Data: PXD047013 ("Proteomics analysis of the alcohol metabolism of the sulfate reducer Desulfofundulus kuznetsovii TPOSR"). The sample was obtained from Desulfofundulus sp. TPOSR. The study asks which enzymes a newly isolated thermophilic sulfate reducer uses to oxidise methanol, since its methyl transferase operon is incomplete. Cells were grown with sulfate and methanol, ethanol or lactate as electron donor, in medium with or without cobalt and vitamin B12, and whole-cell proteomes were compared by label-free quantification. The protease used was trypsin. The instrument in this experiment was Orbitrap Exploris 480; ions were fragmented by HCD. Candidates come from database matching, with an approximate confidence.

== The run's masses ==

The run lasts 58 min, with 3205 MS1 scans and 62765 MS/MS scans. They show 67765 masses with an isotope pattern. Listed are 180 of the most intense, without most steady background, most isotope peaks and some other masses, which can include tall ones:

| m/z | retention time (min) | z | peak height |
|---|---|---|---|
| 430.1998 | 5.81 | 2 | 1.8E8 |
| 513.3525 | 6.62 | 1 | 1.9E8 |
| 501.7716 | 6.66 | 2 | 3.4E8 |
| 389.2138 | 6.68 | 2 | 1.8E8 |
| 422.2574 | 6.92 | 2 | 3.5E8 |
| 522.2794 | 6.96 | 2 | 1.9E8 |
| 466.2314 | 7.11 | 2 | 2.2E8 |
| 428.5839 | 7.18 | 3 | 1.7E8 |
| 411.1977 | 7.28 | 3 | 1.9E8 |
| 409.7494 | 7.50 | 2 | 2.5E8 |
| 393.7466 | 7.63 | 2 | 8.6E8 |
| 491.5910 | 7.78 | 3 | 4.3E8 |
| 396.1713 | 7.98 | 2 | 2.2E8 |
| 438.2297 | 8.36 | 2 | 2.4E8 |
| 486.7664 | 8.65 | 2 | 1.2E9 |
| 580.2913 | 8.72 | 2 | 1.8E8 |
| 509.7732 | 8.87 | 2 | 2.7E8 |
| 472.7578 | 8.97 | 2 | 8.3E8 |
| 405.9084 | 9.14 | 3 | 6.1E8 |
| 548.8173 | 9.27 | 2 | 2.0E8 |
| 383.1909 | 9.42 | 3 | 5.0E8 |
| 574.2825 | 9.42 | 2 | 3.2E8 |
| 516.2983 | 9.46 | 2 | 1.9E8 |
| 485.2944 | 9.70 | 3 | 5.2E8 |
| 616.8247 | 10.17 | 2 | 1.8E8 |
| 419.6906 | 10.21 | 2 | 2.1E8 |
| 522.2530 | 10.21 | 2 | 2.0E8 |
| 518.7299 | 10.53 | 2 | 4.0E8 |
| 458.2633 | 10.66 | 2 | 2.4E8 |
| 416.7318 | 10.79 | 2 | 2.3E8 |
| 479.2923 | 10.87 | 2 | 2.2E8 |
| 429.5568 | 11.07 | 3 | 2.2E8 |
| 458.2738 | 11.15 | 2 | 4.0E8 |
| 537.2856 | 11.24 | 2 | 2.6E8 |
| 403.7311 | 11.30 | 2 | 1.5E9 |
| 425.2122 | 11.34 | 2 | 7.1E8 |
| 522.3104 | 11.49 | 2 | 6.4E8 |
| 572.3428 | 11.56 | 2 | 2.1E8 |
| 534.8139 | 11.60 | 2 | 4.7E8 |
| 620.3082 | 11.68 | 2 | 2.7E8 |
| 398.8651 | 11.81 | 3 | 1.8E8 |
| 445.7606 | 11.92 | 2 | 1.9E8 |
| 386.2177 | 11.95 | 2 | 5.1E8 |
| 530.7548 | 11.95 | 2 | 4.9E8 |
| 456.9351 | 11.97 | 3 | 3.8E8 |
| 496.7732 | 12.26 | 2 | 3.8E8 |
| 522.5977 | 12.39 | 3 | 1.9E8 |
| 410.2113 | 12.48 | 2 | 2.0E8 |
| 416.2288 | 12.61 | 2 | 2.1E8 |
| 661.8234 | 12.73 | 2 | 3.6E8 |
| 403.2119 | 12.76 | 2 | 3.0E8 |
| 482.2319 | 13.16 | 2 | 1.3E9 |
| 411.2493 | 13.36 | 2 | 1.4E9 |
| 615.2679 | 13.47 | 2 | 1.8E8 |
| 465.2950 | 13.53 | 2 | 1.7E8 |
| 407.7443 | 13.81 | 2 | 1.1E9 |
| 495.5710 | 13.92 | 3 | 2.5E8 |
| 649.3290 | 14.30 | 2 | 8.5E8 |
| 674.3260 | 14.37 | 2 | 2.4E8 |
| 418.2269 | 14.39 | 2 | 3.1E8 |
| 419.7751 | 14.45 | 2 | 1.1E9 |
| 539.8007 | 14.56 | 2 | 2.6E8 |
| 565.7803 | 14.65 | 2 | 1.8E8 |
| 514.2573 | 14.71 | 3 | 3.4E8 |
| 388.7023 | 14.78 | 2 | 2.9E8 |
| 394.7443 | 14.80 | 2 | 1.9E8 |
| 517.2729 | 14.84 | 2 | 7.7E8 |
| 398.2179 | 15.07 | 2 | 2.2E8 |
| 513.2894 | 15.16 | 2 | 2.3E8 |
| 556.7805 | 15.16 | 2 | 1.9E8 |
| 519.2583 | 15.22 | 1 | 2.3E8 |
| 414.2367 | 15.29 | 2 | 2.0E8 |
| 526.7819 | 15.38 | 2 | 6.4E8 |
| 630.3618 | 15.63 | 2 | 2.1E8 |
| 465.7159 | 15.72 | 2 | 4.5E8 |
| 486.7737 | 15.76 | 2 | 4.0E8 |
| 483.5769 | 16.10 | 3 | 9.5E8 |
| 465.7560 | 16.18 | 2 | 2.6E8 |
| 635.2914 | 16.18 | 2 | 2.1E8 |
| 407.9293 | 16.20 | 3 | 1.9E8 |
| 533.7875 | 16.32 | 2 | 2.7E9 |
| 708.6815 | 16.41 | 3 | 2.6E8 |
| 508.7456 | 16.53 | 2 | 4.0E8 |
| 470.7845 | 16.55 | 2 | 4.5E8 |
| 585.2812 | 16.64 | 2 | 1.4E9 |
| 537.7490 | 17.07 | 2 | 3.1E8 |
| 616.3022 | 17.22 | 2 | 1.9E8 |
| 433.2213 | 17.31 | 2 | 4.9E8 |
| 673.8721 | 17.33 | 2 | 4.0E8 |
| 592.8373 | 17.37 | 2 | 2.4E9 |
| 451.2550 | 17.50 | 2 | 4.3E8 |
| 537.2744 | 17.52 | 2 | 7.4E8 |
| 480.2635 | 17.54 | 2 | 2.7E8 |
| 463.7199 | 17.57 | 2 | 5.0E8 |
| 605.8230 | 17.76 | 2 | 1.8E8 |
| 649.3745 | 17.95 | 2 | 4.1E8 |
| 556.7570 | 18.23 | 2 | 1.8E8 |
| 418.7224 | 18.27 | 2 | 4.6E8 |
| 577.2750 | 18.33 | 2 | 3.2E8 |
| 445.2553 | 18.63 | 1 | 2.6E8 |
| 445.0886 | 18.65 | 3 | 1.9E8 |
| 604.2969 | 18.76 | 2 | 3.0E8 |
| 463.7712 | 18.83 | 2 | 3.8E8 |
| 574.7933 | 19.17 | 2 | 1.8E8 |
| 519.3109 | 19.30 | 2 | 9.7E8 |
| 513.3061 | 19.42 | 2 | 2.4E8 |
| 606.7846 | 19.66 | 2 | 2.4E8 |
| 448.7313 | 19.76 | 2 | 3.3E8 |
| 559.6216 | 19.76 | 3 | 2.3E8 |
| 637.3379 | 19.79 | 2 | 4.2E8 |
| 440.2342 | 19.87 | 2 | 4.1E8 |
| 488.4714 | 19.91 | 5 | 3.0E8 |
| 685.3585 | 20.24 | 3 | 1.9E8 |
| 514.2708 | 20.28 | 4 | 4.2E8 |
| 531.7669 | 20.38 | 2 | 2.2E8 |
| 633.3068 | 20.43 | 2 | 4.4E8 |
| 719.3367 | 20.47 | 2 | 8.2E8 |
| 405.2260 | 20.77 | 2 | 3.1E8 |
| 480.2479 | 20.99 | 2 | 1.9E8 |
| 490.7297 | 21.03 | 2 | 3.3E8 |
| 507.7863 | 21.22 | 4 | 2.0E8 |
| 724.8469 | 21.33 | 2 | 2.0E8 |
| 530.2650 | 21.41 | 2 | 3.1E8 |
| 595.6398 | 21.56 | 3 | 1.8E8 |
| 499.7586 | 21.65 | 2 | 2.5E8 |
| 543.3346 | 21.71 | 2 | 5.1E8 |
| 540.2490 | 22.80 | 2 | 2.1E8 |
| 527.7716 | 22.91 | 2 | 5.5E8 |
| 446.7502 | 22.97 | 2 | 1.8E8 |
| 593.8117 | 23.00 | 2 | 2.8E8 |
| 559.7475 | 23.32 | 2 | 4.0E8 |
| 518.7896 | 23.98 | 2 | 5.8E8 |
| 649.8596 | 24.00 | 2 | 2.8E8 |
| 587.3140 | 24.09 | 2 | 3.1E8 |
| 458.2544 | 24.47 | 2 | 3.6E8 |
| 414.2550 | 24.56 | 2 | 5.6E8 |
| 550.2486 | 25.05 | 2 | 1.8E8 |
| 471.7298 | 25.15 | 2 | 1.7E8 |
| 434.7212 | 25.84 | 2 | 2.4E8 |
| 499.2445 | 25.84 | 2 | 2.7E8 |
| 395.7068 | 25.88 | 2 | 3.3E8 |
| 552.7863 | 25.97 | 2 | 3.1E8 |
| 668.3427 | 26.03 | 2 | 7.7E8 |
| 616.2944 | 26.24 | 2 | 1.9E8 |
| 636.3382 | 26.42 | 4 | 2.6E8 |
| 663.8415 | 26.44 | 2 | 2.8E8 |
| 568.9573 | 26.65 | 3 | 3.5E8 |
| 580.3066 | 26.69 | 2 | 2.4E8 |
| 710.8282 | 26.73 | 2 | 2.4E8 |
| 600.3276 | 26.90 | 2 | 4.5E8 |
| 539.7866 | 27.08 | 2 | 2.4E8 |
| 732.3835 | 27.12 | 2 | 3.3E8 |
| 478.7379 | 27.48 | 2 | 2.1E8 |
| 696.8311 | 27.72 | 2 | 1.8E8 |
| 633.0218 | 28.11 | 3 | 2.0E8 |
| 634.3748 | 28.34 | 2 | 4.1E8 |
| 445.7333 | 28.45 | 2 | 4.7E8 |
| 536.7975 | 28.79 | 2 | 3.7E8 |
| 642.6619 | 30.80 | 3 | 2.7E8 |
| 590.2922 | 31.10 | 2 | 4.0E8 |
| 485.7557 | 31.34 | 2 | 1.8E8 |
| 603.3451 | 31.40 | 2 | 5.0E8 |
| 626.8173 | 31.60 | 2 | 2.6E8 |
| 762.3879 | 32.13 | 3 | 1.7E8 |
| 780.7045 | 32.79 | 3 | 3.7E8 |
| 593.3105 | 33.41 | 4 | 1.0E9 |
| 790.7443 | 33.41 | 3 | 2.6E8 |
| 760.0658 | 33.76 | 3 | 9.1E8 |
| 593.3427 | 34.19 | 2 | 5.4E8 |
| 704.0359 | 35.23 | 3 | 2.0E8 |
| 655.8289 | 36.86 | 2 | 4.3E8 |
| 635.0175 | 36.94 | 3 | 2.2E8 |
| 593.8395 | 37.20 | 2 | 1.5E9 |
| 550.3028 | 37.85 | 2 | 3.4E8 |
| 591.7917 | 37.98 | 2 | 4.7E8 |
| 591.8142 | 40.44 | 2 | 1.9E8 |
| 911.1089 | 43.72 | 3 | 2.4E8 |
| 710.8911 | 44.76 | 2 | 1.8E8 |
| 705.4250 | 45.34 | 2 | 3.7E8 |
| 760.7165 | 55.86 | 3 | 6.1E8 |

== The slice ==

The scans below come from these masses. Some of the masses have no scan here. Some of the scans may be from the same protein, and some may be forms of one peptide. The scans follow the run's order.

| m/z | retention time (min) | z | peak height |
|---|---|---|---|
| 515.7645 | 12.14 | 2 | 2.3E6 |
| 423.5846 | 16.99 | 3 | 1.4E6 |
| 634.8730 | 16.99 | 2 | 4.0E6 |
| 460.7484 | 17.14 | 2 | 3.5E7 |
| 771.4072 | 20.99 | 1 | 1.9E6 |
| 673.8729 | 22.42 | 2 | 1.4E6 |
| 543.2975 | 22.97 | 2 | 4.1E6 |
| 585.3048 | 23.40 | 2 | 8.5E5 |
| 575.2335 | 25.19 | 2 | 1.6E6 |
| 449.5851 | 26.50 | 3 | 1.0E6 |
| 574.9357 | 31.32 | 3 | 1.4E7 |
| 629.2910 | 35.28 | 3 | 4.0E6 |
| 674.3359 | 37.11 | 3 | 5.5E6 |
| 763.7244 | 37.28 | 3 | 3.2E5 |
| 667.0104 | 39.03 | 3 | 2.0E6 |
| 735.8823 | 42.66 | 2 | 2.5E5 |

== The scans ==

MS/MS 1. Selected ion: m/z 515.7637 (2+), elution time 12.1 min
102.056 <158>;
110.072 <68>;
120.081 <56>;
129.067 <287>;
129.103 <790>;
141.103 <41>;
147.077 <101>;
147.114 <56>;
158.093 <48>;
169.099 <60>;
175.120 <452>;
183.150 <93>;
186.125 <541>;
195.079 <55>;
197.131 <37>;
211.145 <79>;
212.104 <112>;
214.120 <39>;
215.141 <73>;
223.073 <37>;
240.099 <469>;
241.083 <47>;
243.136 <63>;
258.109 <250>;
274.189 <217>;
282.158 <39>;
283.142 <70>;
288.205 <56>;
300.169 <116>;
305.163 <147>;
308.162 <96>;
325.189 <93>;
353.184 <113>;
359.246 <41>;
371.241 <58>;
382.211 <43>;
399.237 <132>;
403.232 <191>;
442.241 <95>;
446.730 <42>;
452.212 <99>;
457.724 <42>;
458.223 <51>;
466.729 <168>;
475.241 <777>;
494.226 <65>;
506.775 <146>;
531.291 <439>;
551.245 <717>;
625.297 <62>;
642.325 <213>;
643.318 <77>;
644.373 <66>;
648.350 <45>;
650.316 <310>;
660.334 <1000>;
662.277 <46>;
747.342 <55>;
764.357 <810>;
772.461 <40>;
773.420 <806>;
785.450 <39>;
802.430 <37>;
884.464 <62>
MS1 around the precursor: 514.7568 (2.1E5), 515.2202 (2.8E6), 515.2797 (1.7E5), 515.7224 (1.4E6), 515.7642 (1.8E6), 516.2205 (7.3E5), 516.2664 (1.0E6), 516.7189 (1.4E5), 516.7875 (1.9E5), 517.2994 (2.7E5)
Putative peptide: EQIEQEVR
ID confidence: 99%
Protein: Gamma-glutamyl phosphate reductase (proA, A0A1M6FHS5, Desulfofundulus thermosubterraneus)
Ions assigned:
| m/z | ion |
|---|---|
| 660.33 | y5 |
| 773.42 | y6 |
| 240.10 | b2-H2O |
| 175.12 | y1 |
| 531.29 | y4 |
| 258.11 | b2 |
| 274.19 | y2 |
| 642.33 | y5-H2O |
| 403.23 | y3 |
| 102.06 | a1 |
| 353.18 | b3-H2O |
| 442.24 | y7-H2O++ |
| 158.09 | y1-NH3 |
| 241.08 | b2-NH3 |

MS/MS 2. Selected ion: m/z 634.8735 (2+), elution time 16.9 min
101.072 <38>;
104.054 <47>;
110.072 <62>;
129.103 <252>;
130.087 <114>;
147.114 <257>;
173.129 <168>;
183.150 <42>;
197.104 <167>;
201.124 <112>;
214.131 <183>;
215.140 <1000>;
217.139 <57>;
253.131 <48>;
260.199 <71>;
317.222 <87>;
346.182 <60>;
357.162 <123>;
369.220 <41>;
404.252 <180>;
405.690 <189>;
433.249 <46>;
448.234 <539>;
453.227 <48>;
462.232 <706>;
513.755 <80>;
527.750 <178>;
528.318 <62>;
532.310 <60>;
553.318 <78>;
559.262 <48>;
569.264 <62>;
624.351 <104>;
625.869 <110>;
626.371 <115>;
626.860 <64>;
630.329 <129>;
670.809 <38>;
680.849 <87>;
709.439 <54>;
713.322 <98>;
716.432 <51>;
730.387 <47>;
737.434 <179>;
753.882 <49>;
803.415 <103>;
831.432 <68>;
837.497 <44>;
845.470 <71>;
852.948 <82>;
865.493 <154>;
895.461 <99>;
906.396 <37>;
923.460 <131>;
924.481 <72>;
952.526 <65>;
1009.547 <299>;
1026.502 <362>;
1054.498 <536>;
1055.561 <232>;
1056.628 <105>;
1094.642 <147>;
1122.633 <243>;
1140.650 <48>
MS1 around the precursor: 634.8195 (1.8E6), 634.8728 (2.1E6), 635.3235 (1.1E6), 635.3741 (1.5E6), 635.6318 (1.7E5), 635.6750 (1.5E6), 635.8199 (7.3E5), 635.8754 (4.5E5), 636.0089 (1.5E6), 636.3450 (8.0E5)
Putative peptide: GRPIEAIQSGLK
ID confidence: 99%
Protein: CoA-substrate-specific enzyme activase, putative (SAMN02745219_03170, A0A1M6LK93, Desulfofundulus thermosubterraneus)
Ions assigned:
| m/z | ion |
|---|---|
| 1009.55 | b10 |
| 147.11 | y1 |
| 129.10 | y1-H2O |
| 1122.63 | b11 |
| 214.13 | b2 |
| 404.25 | y4 |
| 737.43 | b7 |
| 197.10 | b2-NH3 |
| 865.49 | b8 |
| 1094.64 | a11 |
| 626.37 | prec-H2O++ 13C |
| 130.09 | y1-NH3 |
| 625.87 | prec-H2O++ |
| 624.35 | b6 |
| 317.22 | y3 |
| 553.32 | b5 |
| 845.47 | y8 |
| 260.20 | y2 |
| 952.53 | b9 |
| 528.32 | y10++ |
| 532.31 | y5 |
| 709.44 | a7 |
| 716.43 | y7 |
| 433.25 | b8++ |
| 837.50 | a8 |
| 369.22 | b7++ |
| 101.07 | immonium Q |

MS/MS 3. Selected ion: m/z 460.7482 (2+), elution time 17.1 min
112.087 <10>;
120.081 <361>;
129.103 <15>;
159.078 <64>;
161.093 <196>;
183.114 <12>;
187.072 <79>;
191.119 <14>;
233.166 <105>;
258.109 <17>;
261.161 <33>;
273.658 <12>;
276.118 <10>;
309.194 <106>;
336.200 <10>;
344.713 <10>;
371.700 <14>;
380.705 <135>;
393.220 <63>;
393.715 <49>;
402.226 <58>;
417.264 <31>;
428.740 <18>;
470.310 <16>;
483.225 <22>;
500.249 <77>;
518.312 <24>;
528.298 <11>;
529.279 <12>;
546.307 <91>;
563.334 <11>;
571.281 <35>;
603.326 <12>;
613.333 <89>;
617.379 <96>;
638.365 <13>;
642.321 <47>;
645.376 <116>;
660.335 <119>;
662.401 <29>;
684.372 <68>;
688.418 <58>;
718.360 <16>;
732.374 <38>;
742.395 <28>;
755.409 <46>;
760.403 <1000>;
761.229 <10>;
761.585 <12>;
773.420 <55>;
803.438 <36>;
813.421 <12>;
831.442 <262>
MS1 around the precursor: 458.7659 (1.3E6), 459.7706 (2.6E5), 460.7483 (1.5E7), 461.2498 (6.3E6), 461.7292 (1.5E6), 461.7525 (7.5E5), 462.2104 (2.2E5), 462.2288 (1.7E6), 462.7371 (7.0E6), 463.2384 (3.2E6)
Putative peptide: FLREVDAA
ID confidence: 99%
Protein: Gamma-glutamyl phosphate reductase (proA, A0A1M6FHS5, Desulfofundulus thermosubterraneus)
Ions assigned:
| m/z | ion |
|---|---|
| 760.40 | b6 |
| 120.08 | immonium F |
| 831.44 | b7 |
| 161.09 | y2 |
| 380.71 | b6++ |
| 660.34 | y6 |
| 645.38 | b5 |
| 233.17 | a2 |
| 617.38 | a5 |
| 546.31 | b4 |
| 187.07 | internal DA |
| 500.25 | internal REVD |
| 159.08 | internal DA-CO |
| 773.42 | y7 |
| 642.32 | y6-H2O |
| 755.41 | y7-H2O |
| 261.16 | b2 |
| 417.26 | b3 |
| 742.40 | b6-H2O |
| 518.31 | a4 |
| 258.11 | y3-H2O |
| 371.70 | b6-H2O++ |
| 529.28 | b4-NH3 |
| 273.66 | b4++ |
| 528.30 | b4-H2O |
| 276.12 | y3 |
| 112.09 | immonium R-NH3 |

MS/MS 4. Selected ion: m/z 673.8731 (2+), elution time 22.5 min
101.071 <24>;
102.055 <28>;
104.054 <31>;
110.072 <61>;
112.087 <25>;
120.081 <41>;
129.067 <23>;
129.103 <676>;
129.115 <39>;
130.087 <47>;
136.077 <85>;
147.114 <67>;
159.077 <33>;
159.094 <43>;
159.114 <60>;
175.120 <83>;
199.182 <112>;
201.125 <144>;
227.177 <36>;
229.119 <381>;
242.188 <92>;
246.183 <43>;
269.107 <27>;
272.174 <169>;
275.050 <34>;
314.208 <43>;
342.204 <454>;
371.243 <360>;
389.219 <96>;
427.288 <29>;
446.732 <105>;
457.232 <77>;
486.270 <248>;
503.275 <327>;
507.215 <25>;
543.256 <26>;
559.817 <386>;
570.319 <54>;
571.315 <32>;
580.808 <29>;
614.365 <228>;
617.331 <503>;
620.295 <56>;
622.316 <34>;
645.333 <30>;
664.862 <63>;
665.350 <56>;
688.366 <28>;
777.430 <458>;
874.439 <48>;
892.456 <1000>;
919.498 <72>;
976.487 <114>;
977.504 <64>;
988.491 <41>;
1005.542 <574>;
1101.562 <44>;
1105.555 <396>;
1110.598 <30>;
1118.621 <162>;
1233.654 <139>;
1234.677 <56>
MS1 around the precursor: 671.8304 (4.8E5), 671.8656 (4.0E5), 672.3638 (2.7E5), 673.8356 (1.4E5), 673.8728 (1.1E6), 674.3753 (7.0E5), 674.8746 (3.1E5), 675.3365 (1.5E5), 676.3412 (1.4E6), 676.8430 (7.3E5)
Putative peptide: IDIIDYKDVPR
ID confidence: 99%
Protein: Small ribosomal subunit protein bS18 (rpsR, A0A1M6D4E3, Desulfofundulus thermosubterraneus)
Ions assigned:
| m/z | ion |
|---|---|
| 892.46 | y7 |
| 1005.54 | y8 |
| 617.33 | y10++ |
| 777.43 | y6 |
| 342.20 | b3 |
| 559.82 | y9++ |
| 229.12 | b2 |
| 371.24 | y3 |
| 503.28 | y8++ |
| 486.27 | y4 |
| 614.37 | y5 |
| 272.17 | y2 |
| 1118.62 | y9 |
| 201.13 | a2 |
| 1233.65 | y10 |
| 199.18 | internal II-CO |
| 446.73 | y7++ |
| 389.22 | y6++ |
| 136.08 | immonium Y |
| 175.12 | y1 |
| 457.23 | internal DIID |
| 664.86 | prec-H2O++ |
| 570.32 | b5 |
| 874.44 | y7-H2O |
| 314.21 | a3 |
| 129.12 | immonium R |
| 227.18 | internal II |
| 112.09 | immonium R-NH3 |

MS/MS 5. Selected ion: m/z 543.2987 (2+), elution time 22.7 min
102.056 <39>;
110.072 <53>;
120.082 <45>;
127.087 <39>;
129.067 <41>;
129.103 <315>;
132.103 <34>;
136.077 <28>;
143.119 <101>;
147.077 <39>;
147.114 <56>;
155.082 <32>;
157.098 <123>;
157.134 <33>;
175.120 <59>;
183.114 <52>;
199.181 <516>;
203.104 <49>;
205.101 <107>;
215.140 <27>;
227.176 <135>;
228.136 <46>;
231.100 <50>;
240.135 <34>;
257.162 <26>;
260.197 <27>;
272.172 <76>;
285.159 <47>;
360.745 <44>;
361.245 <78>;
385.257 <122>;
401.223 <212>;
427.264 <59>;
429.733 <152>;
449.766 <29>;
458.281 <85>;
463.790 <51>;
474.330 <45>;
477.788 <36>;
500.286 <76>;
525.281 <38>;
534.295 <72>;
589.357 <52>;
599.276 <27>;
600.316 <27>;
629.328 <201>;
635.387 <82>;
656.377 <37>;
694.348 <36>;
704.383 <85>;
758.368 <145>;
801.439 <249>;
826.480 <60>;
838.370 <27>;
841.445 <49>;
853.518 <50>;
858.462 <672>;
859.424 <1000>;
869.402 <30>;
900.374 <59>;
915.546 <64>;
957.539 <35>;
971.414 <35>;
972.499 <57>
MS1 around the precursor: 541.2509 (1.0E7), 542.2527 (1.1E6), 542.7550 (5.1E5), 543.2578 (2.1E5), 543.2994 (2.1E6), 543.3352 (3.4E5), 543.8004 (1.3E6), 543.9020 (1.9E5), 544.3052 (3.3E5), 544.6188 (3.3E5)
Putative peptide: AGVGPDDLTIK
ID confidence: 99%
Protein: Recombination protein RecR (recR, A0A1M6HTX5, Desulfofundulus thermosubterraneus)
Ions assigned:
| m/z | ion |
|---|---|
| 858.46 | y8 |
| 129.10 | y1-H2O |
| 801.44 | y7 |
| 401.22 | y7++ |
| 429.73 | y8++ |
| 704.38 | y6 |
| 361.25 | y3 |
| 534.30 | prec-H2O++ |
| 147.11 | y1 |
| 589.36 | y5 |
| 841.45 | y8-NH3 |
| 285.16 | b4 |
| 228.14 | b3 |
| 474.33 | y4 |
| 129.07 | b2 |
| 957.54 | y9 |
| 260.20 | y2 |
| 257.16 | a4 |

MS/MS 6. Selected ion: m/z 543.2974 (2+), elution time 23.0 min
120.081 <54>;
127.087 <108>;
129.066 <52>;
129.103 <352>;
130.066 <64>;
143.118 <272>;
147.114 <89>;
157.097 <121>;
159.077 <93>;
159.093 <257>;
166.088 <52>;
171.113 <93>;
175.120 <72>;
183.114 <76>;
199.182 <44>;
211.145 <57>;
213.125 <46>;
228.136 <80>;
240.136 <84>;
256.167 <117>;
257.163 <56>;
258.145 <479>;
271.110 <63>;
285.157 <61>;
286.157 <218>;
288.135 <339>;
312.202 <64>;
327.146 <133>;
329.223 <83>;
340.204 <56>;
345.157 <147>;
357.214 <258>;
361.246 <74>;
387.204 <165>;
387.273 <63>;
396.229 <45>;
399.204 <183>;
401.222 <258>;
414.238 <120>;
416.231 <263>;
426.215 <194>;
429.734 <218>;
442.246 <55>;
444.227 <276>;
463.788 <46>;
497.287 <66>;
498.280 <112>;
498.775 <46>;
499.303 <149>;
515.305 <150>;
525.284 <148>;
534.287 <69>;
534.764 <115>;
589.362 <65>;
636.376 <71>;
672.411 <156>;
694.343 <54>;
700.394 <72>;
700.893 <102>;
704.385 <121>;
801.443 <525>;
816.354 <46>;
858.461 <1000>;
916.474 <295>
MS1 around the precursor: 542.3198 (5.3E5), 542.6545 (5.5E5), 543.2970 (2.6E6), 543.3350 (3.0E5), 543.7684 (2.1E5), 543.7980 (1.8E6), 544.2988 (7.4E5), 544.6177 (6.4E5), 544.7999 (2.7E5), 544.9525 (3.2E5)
The same precursor as scan 5 and at about the same time. The peaks in common include scan 5's y1, y3, y5, y6, y7, y7++, y8 and y8++.
Putative peptide: AGVGPDDLTIK
ID confidence: 99%
Protein: Recombination protein RecR (recR, A0A1M6HTX5, Desulfofundulus thermosubterraneus)
Ions assigned:
| m/z | ion |
|---|---|
| 858.46 | y8 |
| 801.44 | y7 |
| 129.10 | y1-H2O |
| 401.22 | y7++ |
| 429.73 | y8++ |
| 704.39 | y6 |
| 147.11 | y1 |
| 228.14 | b3 |
| 361.25 | y3 |
| 589.36 | y5 |
| 285.16 | b4 |
| 257.16 | a4 |
| 129.07 | b2 |
| 498.78 | y10-H2O++ |

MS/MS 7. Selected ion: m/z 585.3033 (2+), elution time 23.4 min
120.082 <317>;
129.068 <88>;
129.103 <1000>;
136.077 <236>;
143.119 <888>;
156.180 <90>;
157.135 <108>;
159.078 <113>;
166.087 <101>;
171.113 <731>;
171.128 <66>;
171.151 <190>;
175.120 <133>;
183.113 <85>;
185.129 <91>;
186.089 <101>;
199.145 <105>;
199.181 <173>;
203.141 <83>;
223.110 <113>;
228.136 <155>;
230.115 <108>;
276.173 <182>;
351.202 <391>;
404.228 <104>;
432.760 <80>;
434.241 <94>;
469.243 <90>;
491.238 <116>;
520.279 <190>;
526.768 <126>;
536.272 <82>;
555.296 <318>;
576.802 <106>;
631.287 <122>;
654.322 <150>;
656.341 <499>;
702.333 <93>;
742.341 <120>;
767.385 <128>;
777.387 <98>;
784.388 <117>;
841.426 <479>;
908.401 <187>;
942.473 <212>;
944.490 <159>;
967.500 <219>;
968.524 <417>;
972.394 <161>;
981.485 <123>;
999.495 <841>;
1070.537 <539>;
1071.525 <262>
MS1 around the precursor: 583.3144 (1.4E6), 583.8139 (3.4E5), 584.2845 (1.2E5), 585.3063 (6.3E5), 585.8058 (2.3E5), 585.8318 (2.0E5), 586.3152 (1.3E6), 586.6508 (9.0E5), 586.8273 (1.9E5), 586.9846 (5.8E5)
Putative peptide: VAGTGQTGFKGF
ID confidence: 99%
Protein: CoA-substrate-specific enzyme activase, putative (SAMN02745219_03170, A0A1M6LK93, Desulfofundulus thermosubterraneus)
Ions assigned:
| m/z | ion |
|---|---|
| 143.12 | a2 |
| 999.50 | y10 |
| 171.11 | b2 |
| 1070.54 | y11 |
| 656.34 | y6 |
| 841.43 | y8 |
| 351.20 | y3 |
| 555.30 | y5 |
| 120.08 | immonium F |
| 942.47 | y9 |
| 276.17 | internal FK |
| 228.14 | b3 |
| 654.32 | b8-H2O |
| 767.39 | y7-NH3 |
| 526.77 | y11-H2O++ |
| 981.49 | y10-H2O |
| 223.11 | y2 |
| 159.08 | internal GT |
| 230.12 | internal QT |
| 166.09 | y1 |
| 186.09 | internal GQ |
| 434.24 | internal TGFK |
| 129.07 | internal AG |

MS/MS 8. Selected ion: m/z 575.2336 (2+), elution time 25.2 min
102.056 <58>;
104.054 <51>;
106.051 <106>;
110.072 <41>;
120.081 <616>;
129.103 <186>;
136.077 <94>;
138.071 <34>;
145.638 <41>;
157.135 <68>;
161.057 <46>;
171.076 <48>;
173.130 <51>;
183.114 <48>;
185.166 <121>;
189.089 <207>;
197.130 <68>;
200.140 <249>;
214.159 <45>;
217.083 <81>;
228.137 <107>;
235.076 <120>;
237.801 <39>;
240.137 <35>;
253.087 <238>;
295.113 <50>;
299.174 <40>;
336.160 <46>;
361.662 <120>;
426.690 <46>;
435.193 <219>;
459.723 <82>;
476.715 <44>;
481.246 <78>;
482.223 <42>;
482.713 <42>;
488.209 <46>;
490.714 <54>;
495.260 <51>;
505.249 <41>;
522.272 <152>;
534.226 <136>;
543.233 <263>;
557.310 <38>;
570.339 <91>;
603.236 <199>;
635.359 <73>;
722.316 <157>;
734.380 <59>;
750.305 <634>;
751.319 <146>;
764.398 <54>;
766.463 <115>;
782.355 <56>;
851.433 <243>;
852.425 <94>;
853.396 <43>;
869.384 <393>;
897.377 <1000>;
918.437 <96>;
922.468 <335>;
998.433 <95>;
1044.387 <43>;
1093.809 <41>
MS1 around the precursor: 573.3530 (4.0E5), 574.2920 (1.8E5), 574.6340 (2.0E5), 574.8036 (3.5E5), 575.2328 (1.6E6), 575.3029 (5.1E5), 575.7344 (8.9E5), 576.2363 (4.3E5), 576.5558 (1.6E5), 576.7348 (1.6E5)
Putative peptide: DTDRDFFM(+15.99)S
ID confidence: 99%
Protein: ATP-dependent Clp protease proteolytic subunit (clpP, A0A1M6IYQ1, Desulfofundulus thermosubterraneus)
Ions assigned:
| m/z | ion |
|---|---|
| 897.38 | b7 |
| 750.31 | b6 |
| 120.08 | immonium F |
| 869.38 | a7 |
| 543.23 | prec-CH4SO++ |
| 253.09 | y2 |
| 189.09 | a2 |
| 603.24 | b5 |
| 722.32 | a6 |
| 235.08 | y2-H2O |
| 106.05 | y1 |
| 217.08 | b2 |
| 104.05 | immonium M |
| 488.21 | b4 |

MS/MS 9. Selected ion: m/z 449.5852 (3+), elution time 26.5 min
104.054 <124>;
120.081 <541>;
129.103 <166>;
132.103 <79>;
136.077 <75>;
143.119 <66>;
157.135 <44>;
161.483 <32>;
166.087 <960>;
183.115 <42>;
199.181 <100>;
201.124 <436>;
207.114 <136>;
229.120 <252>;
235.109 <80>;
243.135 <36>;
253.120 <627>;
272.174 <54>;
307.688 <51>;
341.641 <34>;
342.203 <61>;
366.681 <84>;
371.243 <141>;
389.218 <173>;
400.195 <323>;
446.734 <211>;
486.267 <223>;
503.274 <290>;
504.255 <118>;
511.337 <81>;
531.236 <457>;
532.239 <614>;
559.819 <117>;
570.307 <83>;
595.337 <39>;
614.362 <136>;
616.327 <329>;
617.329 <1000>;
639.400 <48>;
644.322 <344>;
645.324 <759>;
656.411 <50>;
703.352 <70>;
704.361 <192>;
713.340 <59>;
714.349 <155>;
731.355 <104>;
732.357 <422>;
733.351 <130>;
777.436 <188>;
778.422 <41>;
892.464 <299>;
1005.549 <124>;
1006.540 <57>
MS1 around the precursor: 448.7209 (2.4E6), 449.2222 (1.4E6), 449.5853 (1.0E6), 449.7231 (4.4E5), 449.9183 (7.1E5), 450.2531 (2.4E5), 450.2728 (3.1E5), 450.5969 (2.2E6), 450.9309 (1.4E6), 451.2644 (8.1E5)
Same neutral mass as scan 4, at another charge, but 4 min later. Shared peaks include scan 4's y6, y6++, y7, y7++, y8, y8++, y9++ and y10++.
Putative peptide: IDIIDYKDVPR
ID confidence: 99%
Protein: Small ribosomal subunit protein bS18 (rpsR, A0A1M6D4E3, Desulfofundulus thermosubterraneus)
Ions assigned:
| m/z | ion |
|---|---|
| 617.33 | y10++ |
| 201.12 | a2 |
| 892.46 | y7 |
| 503.27 | y8++ |
| 229.12 | b2 |
| 486.27 | y4 |
| 446.73 | y7++ |
| 777.44 | y6 |
| 389.22 | y6++ |
| 371.24 | y3 |
| 614.36 | y5 |
| 1005.55 | y8 |
| 559.82 | y9++ |
| 570.31 | b5 |
| 136.08 | immonium Y |
| 342.20 | b3 |
| 272.17 | y2 |
| 307.69 | y5++ |

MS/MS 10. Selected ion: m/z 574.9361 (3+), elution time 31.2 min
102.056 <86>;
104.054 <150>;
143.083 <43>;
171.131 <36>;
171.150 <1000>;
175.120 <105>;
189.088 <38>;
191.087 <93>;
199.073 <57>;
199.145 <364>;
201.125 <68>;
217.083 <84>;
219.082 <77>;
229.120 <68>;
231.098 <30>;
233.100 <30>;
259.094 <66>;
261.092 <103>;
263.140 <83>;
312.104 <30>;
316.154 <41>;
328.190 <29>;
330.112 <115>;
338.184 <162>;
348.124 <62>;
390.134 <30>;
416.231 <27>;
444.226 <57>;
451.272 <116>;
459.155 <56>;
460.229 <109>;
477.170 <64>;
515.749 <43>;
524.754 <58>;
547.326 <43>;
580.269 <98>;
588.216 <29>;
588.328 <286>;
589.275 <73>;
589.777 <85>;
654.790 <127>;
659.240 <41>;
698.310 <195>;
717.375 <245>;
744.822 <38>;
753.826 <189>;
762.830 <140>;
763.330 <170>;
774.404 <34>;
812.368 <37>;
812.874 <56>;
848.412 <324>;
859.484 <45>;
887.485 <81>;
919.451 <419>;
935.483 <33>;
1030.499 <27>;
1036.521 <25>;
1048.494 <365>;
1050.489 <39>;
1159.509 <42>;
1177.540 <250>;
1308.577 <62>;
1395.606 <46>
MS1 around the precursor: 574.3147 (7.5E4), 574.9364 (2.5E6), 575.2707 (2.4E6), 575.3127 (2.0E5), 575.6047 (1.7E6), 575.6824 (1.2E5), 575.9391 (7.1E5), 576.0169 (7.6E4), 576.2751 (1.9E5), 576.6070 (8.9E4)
Putative peptide: VVESMEEAMEHIYR
ID confidence: 99%
Protein: Gamma-glutamyl phosphate reductase (proA, A0A1M6FHS5, Desulfofundulus thermosubterraneus)
Ions assigned:
| m/z | ion |
|---|---|
| 171.15 | a2 |
| 919.45 | y7 |
| 1048.49 | y8 |
| 199.15 | b2 |
| 848.41 | y6 |
| 588.33 | y4 |
| 1177.54 | y9 |
| 717.38 | y5 |
| 698.31 | y11++ |
| 753.83 | y12-H2O++ |
| 763.33 | y12++ 13C |
| 338.18 | y2 |
| 104.05 | immonium M |
| 762.83 | y12++ |
| 654.79 | y10++ |
| 451.27 | y3 |
| 330.11 | internal ESM-H2O |
| 460.23 | y7++ |
| 175.12 | y1 |
| 261.09 | internal ME |
| 580.27 | y9-H2O++ |
| 191.09 | internal SM-CO |
| 102.06 | immonium E |
| 589.78 | y9++ 13C |
| 217.08 | internal ES |
| 219.08 | internal SM |
| 589.28 | y9++ |
| 229.12 | internal VE |
| 201.13 | internal VE-CO |
| 259.09 | internal EE |
| 477.17 | internal ESME |
| 1308.58 | y10 |
| 348.12 | internal ESM |
| 524.75 | y8++ |
| 199.07 | internal ES-H2O |
| 812.87 | y13++ 13C |
| 1395.61 | y11 |
| 515.75 | y8-H2O++ |
| 316.15 | internal VES |
| 189.09 | internal ES-CO |
| 812.37 | y13++ |
| 231.10 | internal EE-CO |
| 390.13 | internal MEE |
| 328.19 | b3 |

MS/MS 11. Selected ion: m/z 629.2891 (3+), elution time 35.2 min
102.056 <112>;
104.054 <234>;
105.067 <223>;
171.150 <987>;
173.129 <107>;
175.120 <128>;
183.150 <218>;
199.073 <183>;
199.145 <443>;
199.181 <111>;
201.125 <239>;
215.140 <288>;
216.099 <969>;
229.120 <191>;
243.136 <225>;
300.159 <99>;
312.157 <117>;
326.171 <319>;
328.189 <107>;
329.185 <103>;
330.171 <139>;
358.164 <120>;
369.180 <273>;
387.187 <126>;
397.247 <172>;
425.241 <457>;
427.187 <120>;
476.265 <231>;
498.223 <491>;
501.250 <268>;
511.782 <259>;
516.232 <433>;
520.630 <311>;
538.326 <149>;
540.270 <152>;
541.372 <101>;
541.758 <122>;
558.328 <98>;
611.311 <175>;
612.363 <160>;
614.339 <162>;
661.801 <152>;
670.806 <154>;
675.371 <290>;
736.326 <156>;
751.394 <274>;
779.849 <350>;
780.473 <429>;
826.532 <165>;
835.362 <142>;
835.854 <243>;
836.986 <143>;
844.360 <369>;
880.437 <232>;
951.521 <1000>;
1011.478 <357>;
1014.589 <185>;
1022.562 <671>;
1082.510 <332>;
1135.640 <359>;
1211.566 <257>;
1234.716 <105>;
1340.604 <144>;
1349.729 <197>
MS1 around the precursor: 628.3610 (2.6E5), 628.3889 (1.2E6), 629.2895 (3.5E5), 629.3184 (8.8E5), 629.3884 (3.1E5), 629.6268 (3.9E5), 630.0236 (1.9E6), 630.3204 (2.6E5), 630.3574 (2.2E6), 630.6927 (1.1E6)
Against scan 10, the neutral mass is about 163.06 Da heavier. Shared peaks include scan 10's b2 and b3. Moved by the same mass: scan 10's y2 to 501.25 (y3 here), y3 to 614.34 (y4 here), y4 to 751.39 (y5 here), y5 to 880.44 (y6 here), y6 to 1011.48 (y7 here).
Putative peptide: VVESMEEAMEHIYRY
ID confidence: 99%
Protein: Gamma-glutamyl phosphate reductase (proA, A0A1M6FHS5, Desulfofundulus thermosubterraneus)
Ions assigned:
| m/z | ion |
|---|---|
| 171.15 | a2 |
| 199.15 | b2 |
| 844.36 | y13++ |
| 1011.48 | y7 |
| 779.85 | y12++ |
| 1082.51 | y8 |
| 751.39 | y5 |
| 501.25 | y3 |
| 1211.57 | y9 |
| 835.85 | y13-NH3++ |
| 104.05 | immonium M |
| 880.44 | y6 |
| 614.34 | y4 |
| 736.33 | y11++ |
| 670.81 | y10++ |
| 661.80 | y10-H2O++ |
| 1340.60 | y10 |
| 835.36 | y13-H2O++ |
| 541.76 | y8++ |
| 102.06 | immonium E |
| 328.19 | b3 |

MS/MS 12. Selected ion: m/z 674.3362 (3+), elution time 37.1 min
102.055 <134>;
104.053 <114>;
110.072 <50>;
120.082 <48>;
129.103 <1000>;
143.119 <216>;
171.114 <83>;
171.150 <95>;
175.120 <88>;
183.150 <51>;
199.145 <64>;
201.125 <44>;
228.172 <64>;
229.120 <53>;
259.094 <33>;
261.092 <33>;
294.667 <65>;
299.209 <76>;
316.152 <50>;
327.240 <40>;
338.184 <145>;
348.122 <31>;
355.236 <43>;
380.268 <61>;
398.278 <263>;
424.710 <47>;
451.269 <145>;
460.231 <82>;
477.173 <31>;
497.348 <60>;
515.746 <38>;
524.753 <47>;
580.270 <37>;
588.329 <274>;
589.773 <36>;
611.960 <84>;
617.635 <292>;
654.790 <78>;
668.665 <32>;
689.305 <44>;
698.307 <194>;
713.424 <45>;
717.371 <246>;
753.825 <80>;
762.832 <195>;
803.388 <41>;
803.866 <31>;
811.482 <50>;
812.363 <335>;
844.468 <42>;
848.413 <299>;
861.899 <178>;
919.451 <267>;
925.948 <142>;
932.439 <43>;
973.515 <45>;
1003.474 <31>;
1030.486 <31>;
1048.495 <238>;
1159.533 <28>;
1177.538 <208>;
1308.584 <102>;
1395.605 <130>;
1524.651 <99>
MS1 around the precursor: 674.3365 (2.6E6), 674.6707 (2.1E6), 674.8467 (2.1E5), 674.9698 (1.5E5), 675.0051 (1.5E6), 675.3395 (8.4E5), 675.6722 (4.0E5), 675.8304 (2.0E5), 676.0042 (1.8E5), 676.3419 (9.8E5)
Against scan 10, this peptide measures about 298.20 Da heavier. Recurring here: that scan's y8++, y9, y10, y10++, y11, y11++, y12++ and y13++. Moved by the same mass: that scan's b2 to 497.35 (b5 here).
Putative peptide: AVKVVESMEEAMEHIYR
ID confidence: 99%
Protein: Gamma-glutamyl phosphate reductase (proA, A0A1M6FHS5, Desulfofundulus thermosubterraneus)
Ions assigned:
| m/z | ion |
|---|---|
| 812.36 | y13++ |
| 848.41 | y6 |
| 617.64 | y15+++ |
| 588.33 | y4 |
| 919.45 | y7 |
| 398.28 | b4 |
| 717.37 | y5 |
| 1048.50 | y8 |
| 143.12 | a2 |
| 1177.54 | y9 |
| 762.83 | y12++ |
| 698.31 | y11++ |
| 861.90 | y14++ |
| 451.27 | y3 |
| 338.18 | y2 |
| 925.95 | y15++ |
| 102.06 | immonium E |
| 1395.61 | y11 |
| 104.05 | immonium M |
| 1308.58 | y10 |
| 1524.65 | y12 |
| 171.15 | internal VV-CO |
| 175.12 | y1 |
| 171.11 | b2 |
| 460.23 | y7++ |
| 753.83 | y12-H2O++ |
| 654.79 | y10++ |
| 299.21 | b3 |
| 294.67 | y4++ |
| 199.15 | internal VV |
| 228.17 | internal VK |
| 380.27 | b4-H2O |
| 497.35 | b5 |
| 229.12 | internal VE |
| 316.15 | internal VES |
| 110.07 | immonium H |
| 424.71 | y6++ |
| 524.75 | y8++ |
| 713.42 | b7 |
| 973.52 | b9 |
| 689.31 | y11-H2O++ |
| 201.13 | internal VE-CO |
| 844.47 | b8 |
| 327.24 | internal VKV |
| 515.75 | y8-H2O++ |
| 580.27 | y9-H2O++ |
| 261.09 | internal ME |
| 259.09 | internal EE |
| 668.67 | prec-NH3+++ |
| 348.12 | internal ESM |
| 1030.49 | y8-H2O |
| 1159.53 | y9-H2O |

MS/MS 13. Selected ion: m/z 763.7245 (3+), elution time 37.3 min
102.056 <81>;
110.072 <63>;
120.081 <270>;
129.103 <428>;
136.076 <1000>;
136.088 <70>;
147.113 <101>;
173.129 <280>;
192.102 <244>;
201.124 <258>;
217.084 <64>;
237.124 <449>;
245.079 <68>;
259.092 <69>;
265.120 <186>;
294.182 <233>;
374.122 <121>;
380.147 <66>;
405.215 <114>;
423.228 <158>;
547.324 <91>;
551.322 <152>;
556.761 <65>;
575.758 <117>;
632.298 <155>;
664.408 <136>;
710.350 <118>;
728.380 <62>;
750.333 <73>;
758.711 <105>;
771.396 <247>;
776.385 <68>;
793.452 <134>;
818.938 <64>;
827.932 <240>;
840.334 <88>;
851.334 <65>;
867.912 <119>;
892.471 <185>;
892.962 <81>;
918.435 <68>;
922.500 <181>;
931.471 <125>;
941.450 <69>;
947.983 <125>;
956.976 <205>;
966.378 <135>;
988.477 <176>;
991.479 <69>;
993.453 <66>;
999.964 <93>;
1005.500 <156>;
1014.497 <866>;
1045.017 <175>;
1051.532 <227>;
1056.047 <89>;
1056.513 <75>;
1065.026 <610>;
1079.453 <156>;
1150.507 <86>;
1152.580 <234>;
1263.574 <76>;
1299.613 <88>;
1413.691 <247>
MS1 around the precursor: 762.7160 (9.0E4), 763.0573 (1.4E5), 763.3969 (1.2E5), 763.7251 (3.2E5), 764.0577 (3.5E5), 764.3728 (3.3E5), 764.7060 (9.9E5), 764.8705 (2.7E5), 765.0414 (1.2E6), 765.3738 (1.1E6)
Putative peptide: no peptide assigned

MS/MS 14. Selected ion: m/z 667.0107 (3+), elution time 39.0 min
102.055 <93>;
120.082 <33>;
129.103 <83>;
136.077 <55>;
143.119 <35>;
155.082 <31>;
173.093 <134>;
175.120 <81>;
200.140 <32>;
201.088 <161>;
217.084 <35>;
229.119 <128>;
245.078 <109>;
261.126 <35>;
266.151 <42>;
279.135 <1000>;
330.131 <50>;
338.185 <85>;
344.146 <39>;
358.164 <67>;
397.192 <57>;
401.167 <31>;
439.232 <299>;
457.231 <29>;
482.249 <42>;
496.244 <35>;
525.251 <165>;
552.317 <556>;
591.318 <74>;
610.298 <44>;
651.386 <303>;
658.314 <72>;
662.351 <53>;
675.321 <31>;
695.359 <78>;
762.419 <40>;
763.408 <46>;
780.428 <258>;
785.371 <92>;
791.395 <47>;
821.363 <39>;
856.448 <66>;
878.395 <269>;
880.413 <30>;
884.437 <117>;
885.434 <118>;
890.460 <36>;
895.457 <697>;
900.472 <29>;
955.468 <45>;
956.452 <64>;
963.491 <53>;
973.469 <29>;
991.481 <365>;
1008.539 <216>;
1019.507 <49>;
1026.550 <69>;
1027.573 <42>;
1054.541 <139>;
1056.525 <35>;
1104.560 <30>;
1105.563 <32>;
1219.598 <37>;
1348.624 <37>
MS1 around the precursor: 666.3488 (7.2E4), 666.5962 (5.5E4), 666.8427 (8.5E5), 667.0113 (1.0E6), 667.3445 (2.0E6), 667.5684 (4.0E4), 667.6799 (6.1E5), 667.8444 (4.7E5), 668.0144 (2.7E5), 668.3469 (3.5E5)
Putative peptide: AEEAKEYGIIDEVLTYR
ID confidence: 99%
Protein: ATP-dependent Clp protease proteolytic subunit (clpP, A0A1M6IYQ1, Desulfofundulus thermosubterraneus)
Ions assigned:
| m/z | ion |
|---|---|
| 895.46 | y7 |
| 552.32 | y4 |
| 991.48 | b9 |
| 651.39 | y5 |
| 439.23 | y3 |
| 878.40 | b8 |
| 780.43 | y6 |
| 1008.54 | y8 |
| 201.09 | b2 |
| 173.09 | a2 |
| 229.12 | internal ID |
| 245.08 | internal DE |
| 102.06 | immonium E |
| 338.19 | y2 |
| 175.12 | y1 |
| 658.31 | b6 |
| 358.16 | internal IDE |
| 136.08 | immonium Y |
| 662.35 | y11-H2O++ |
| 330.13 | b3 |
| 763.41 | y6-NH3 |
| 610.30 | b11++ |
| 762.42 | y6-H2O |
| 344.15 | internal DEV |
| 821.36 | b7 |
| 1348.62 | b12 |
| 1219.60 | b11 |
| 496.24 | b9++ |
| 217.08 | internal DE-CO |
| 200.14 | internal AK |
| 1105.56 | b10 13C |
| 401.17 | b4 |
| 1104.56 | b10 |
| 973.47 | b9-H2O |
| 457.23 | internal IDEV |

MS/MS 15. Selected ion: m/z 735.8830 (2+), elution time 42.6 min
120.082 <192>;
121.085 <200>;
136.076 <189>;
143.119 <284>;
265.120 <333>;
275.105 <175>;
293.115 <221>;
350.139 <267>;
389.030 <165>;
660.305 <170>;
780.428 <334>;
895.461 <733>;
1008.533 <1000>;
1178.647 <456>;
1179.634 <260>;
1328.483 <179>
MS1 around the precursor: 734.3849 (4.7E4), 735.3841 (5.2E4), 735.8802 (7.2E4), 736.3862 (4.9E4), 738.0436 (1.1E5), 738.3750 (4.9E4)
Against scan 14, the neutral mass is about 528.26 Da lighter. Recurring here: that scan's y6, y7 and y8. Shifted by that mass: that scan's b8 to 350.14 (b3 here).
Putative peptide: EYGIIDEVLTYR
ID confidence: 90%
Protein: ATP-dependent Clp protease proteolytic subunit (clpP, A0A1M6IYQ1, Desulfofundulus thermosubterraneus)
Ions assigned:
| m/z | ion |
|---|---|
| 1008.53 | y8 |
| 895.46 | y7 |
| 1178.65 | y10 |
| 780.43 | y6 |
| 265.12 | a2 |
| 350.14 | b3 |
| 293.12 | b2 |
| 136.08 | immonium Y |
| 275.11 | b2-H2O |

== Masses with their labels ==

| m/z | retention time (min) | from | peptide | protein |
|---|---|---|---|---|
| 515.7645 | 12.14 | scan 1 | EQIEQEVR | proA |
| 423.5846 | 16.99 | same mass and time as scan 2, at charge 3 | GRPIEAIQSGLK | CoA-substrate-specific enzyme activase, putative (A0A1M6LK93) |
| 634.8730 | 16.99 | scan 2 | GRPIEAIQSGLK | CoA-substrate-specific enzyme activase, putative (A0A1M6LK93) |
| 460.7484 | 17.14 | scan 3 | FLREVDAA | proA |
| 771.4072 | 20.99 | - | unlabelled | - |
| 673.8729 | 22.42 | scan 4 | IDIIDYKDVPR | rpsR |
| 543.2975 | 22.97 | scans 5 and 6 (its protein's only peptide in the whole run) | AGVGPDDLTIK | recR (rests on one peptide) |
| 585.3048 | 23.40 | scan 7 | VAGTGQTGFKGF | CoA-substrate-specific enzyme activase, putative (A0A1M6LK93) |
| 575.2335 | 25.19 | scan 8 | DTDRDFFM(+15.99)S | clpP |
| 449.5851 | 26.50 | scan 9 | IDIIDYKDVPR | rpsR |
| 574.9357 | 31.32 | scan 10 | VVESMEEAMEHIYR | proA |
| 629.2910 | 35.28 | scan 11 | VVESMEEAMEHIYRY | proA |
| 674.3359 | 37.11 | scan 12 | AVKVVESMEEAMEHIYR | proA |
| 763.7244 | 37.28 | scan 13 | unlabelled | - |
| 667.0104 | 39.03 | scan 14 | AEEAKEYGIIDEVLTYR | clpP |
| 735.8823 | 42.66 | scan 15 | EYGIIDEVLTYR | clpP |

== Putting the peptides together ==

- Scans 1, 3, 10, 11 and 12: 5 peptides of Gamma-glutamyl phosphate reductase (proA, A0A1M6FHS5, Desulfofundulus thermosubterraneus). These scans cover residues 3-10, 322-339 and 358-365 of its 420 residues.
- Scans 2 and 7: 2 peptides of CoA-substrate-specific enzyme activase, putative (SAMN02745219_03170, A0A1M6LK93, Desulfofundulus thermosubterraneus). These scans cover residues 35-46 and 260-271 of its 317 residues.
- Scans 8, 14 and 15: 3 peptides of ATP-dependent Clp protease proteolytic subunit (clpP, A0A1M6IYQ1, Desulfofundulus thermosubterraneus). These scans cover residues 169-194 of its 197 residues.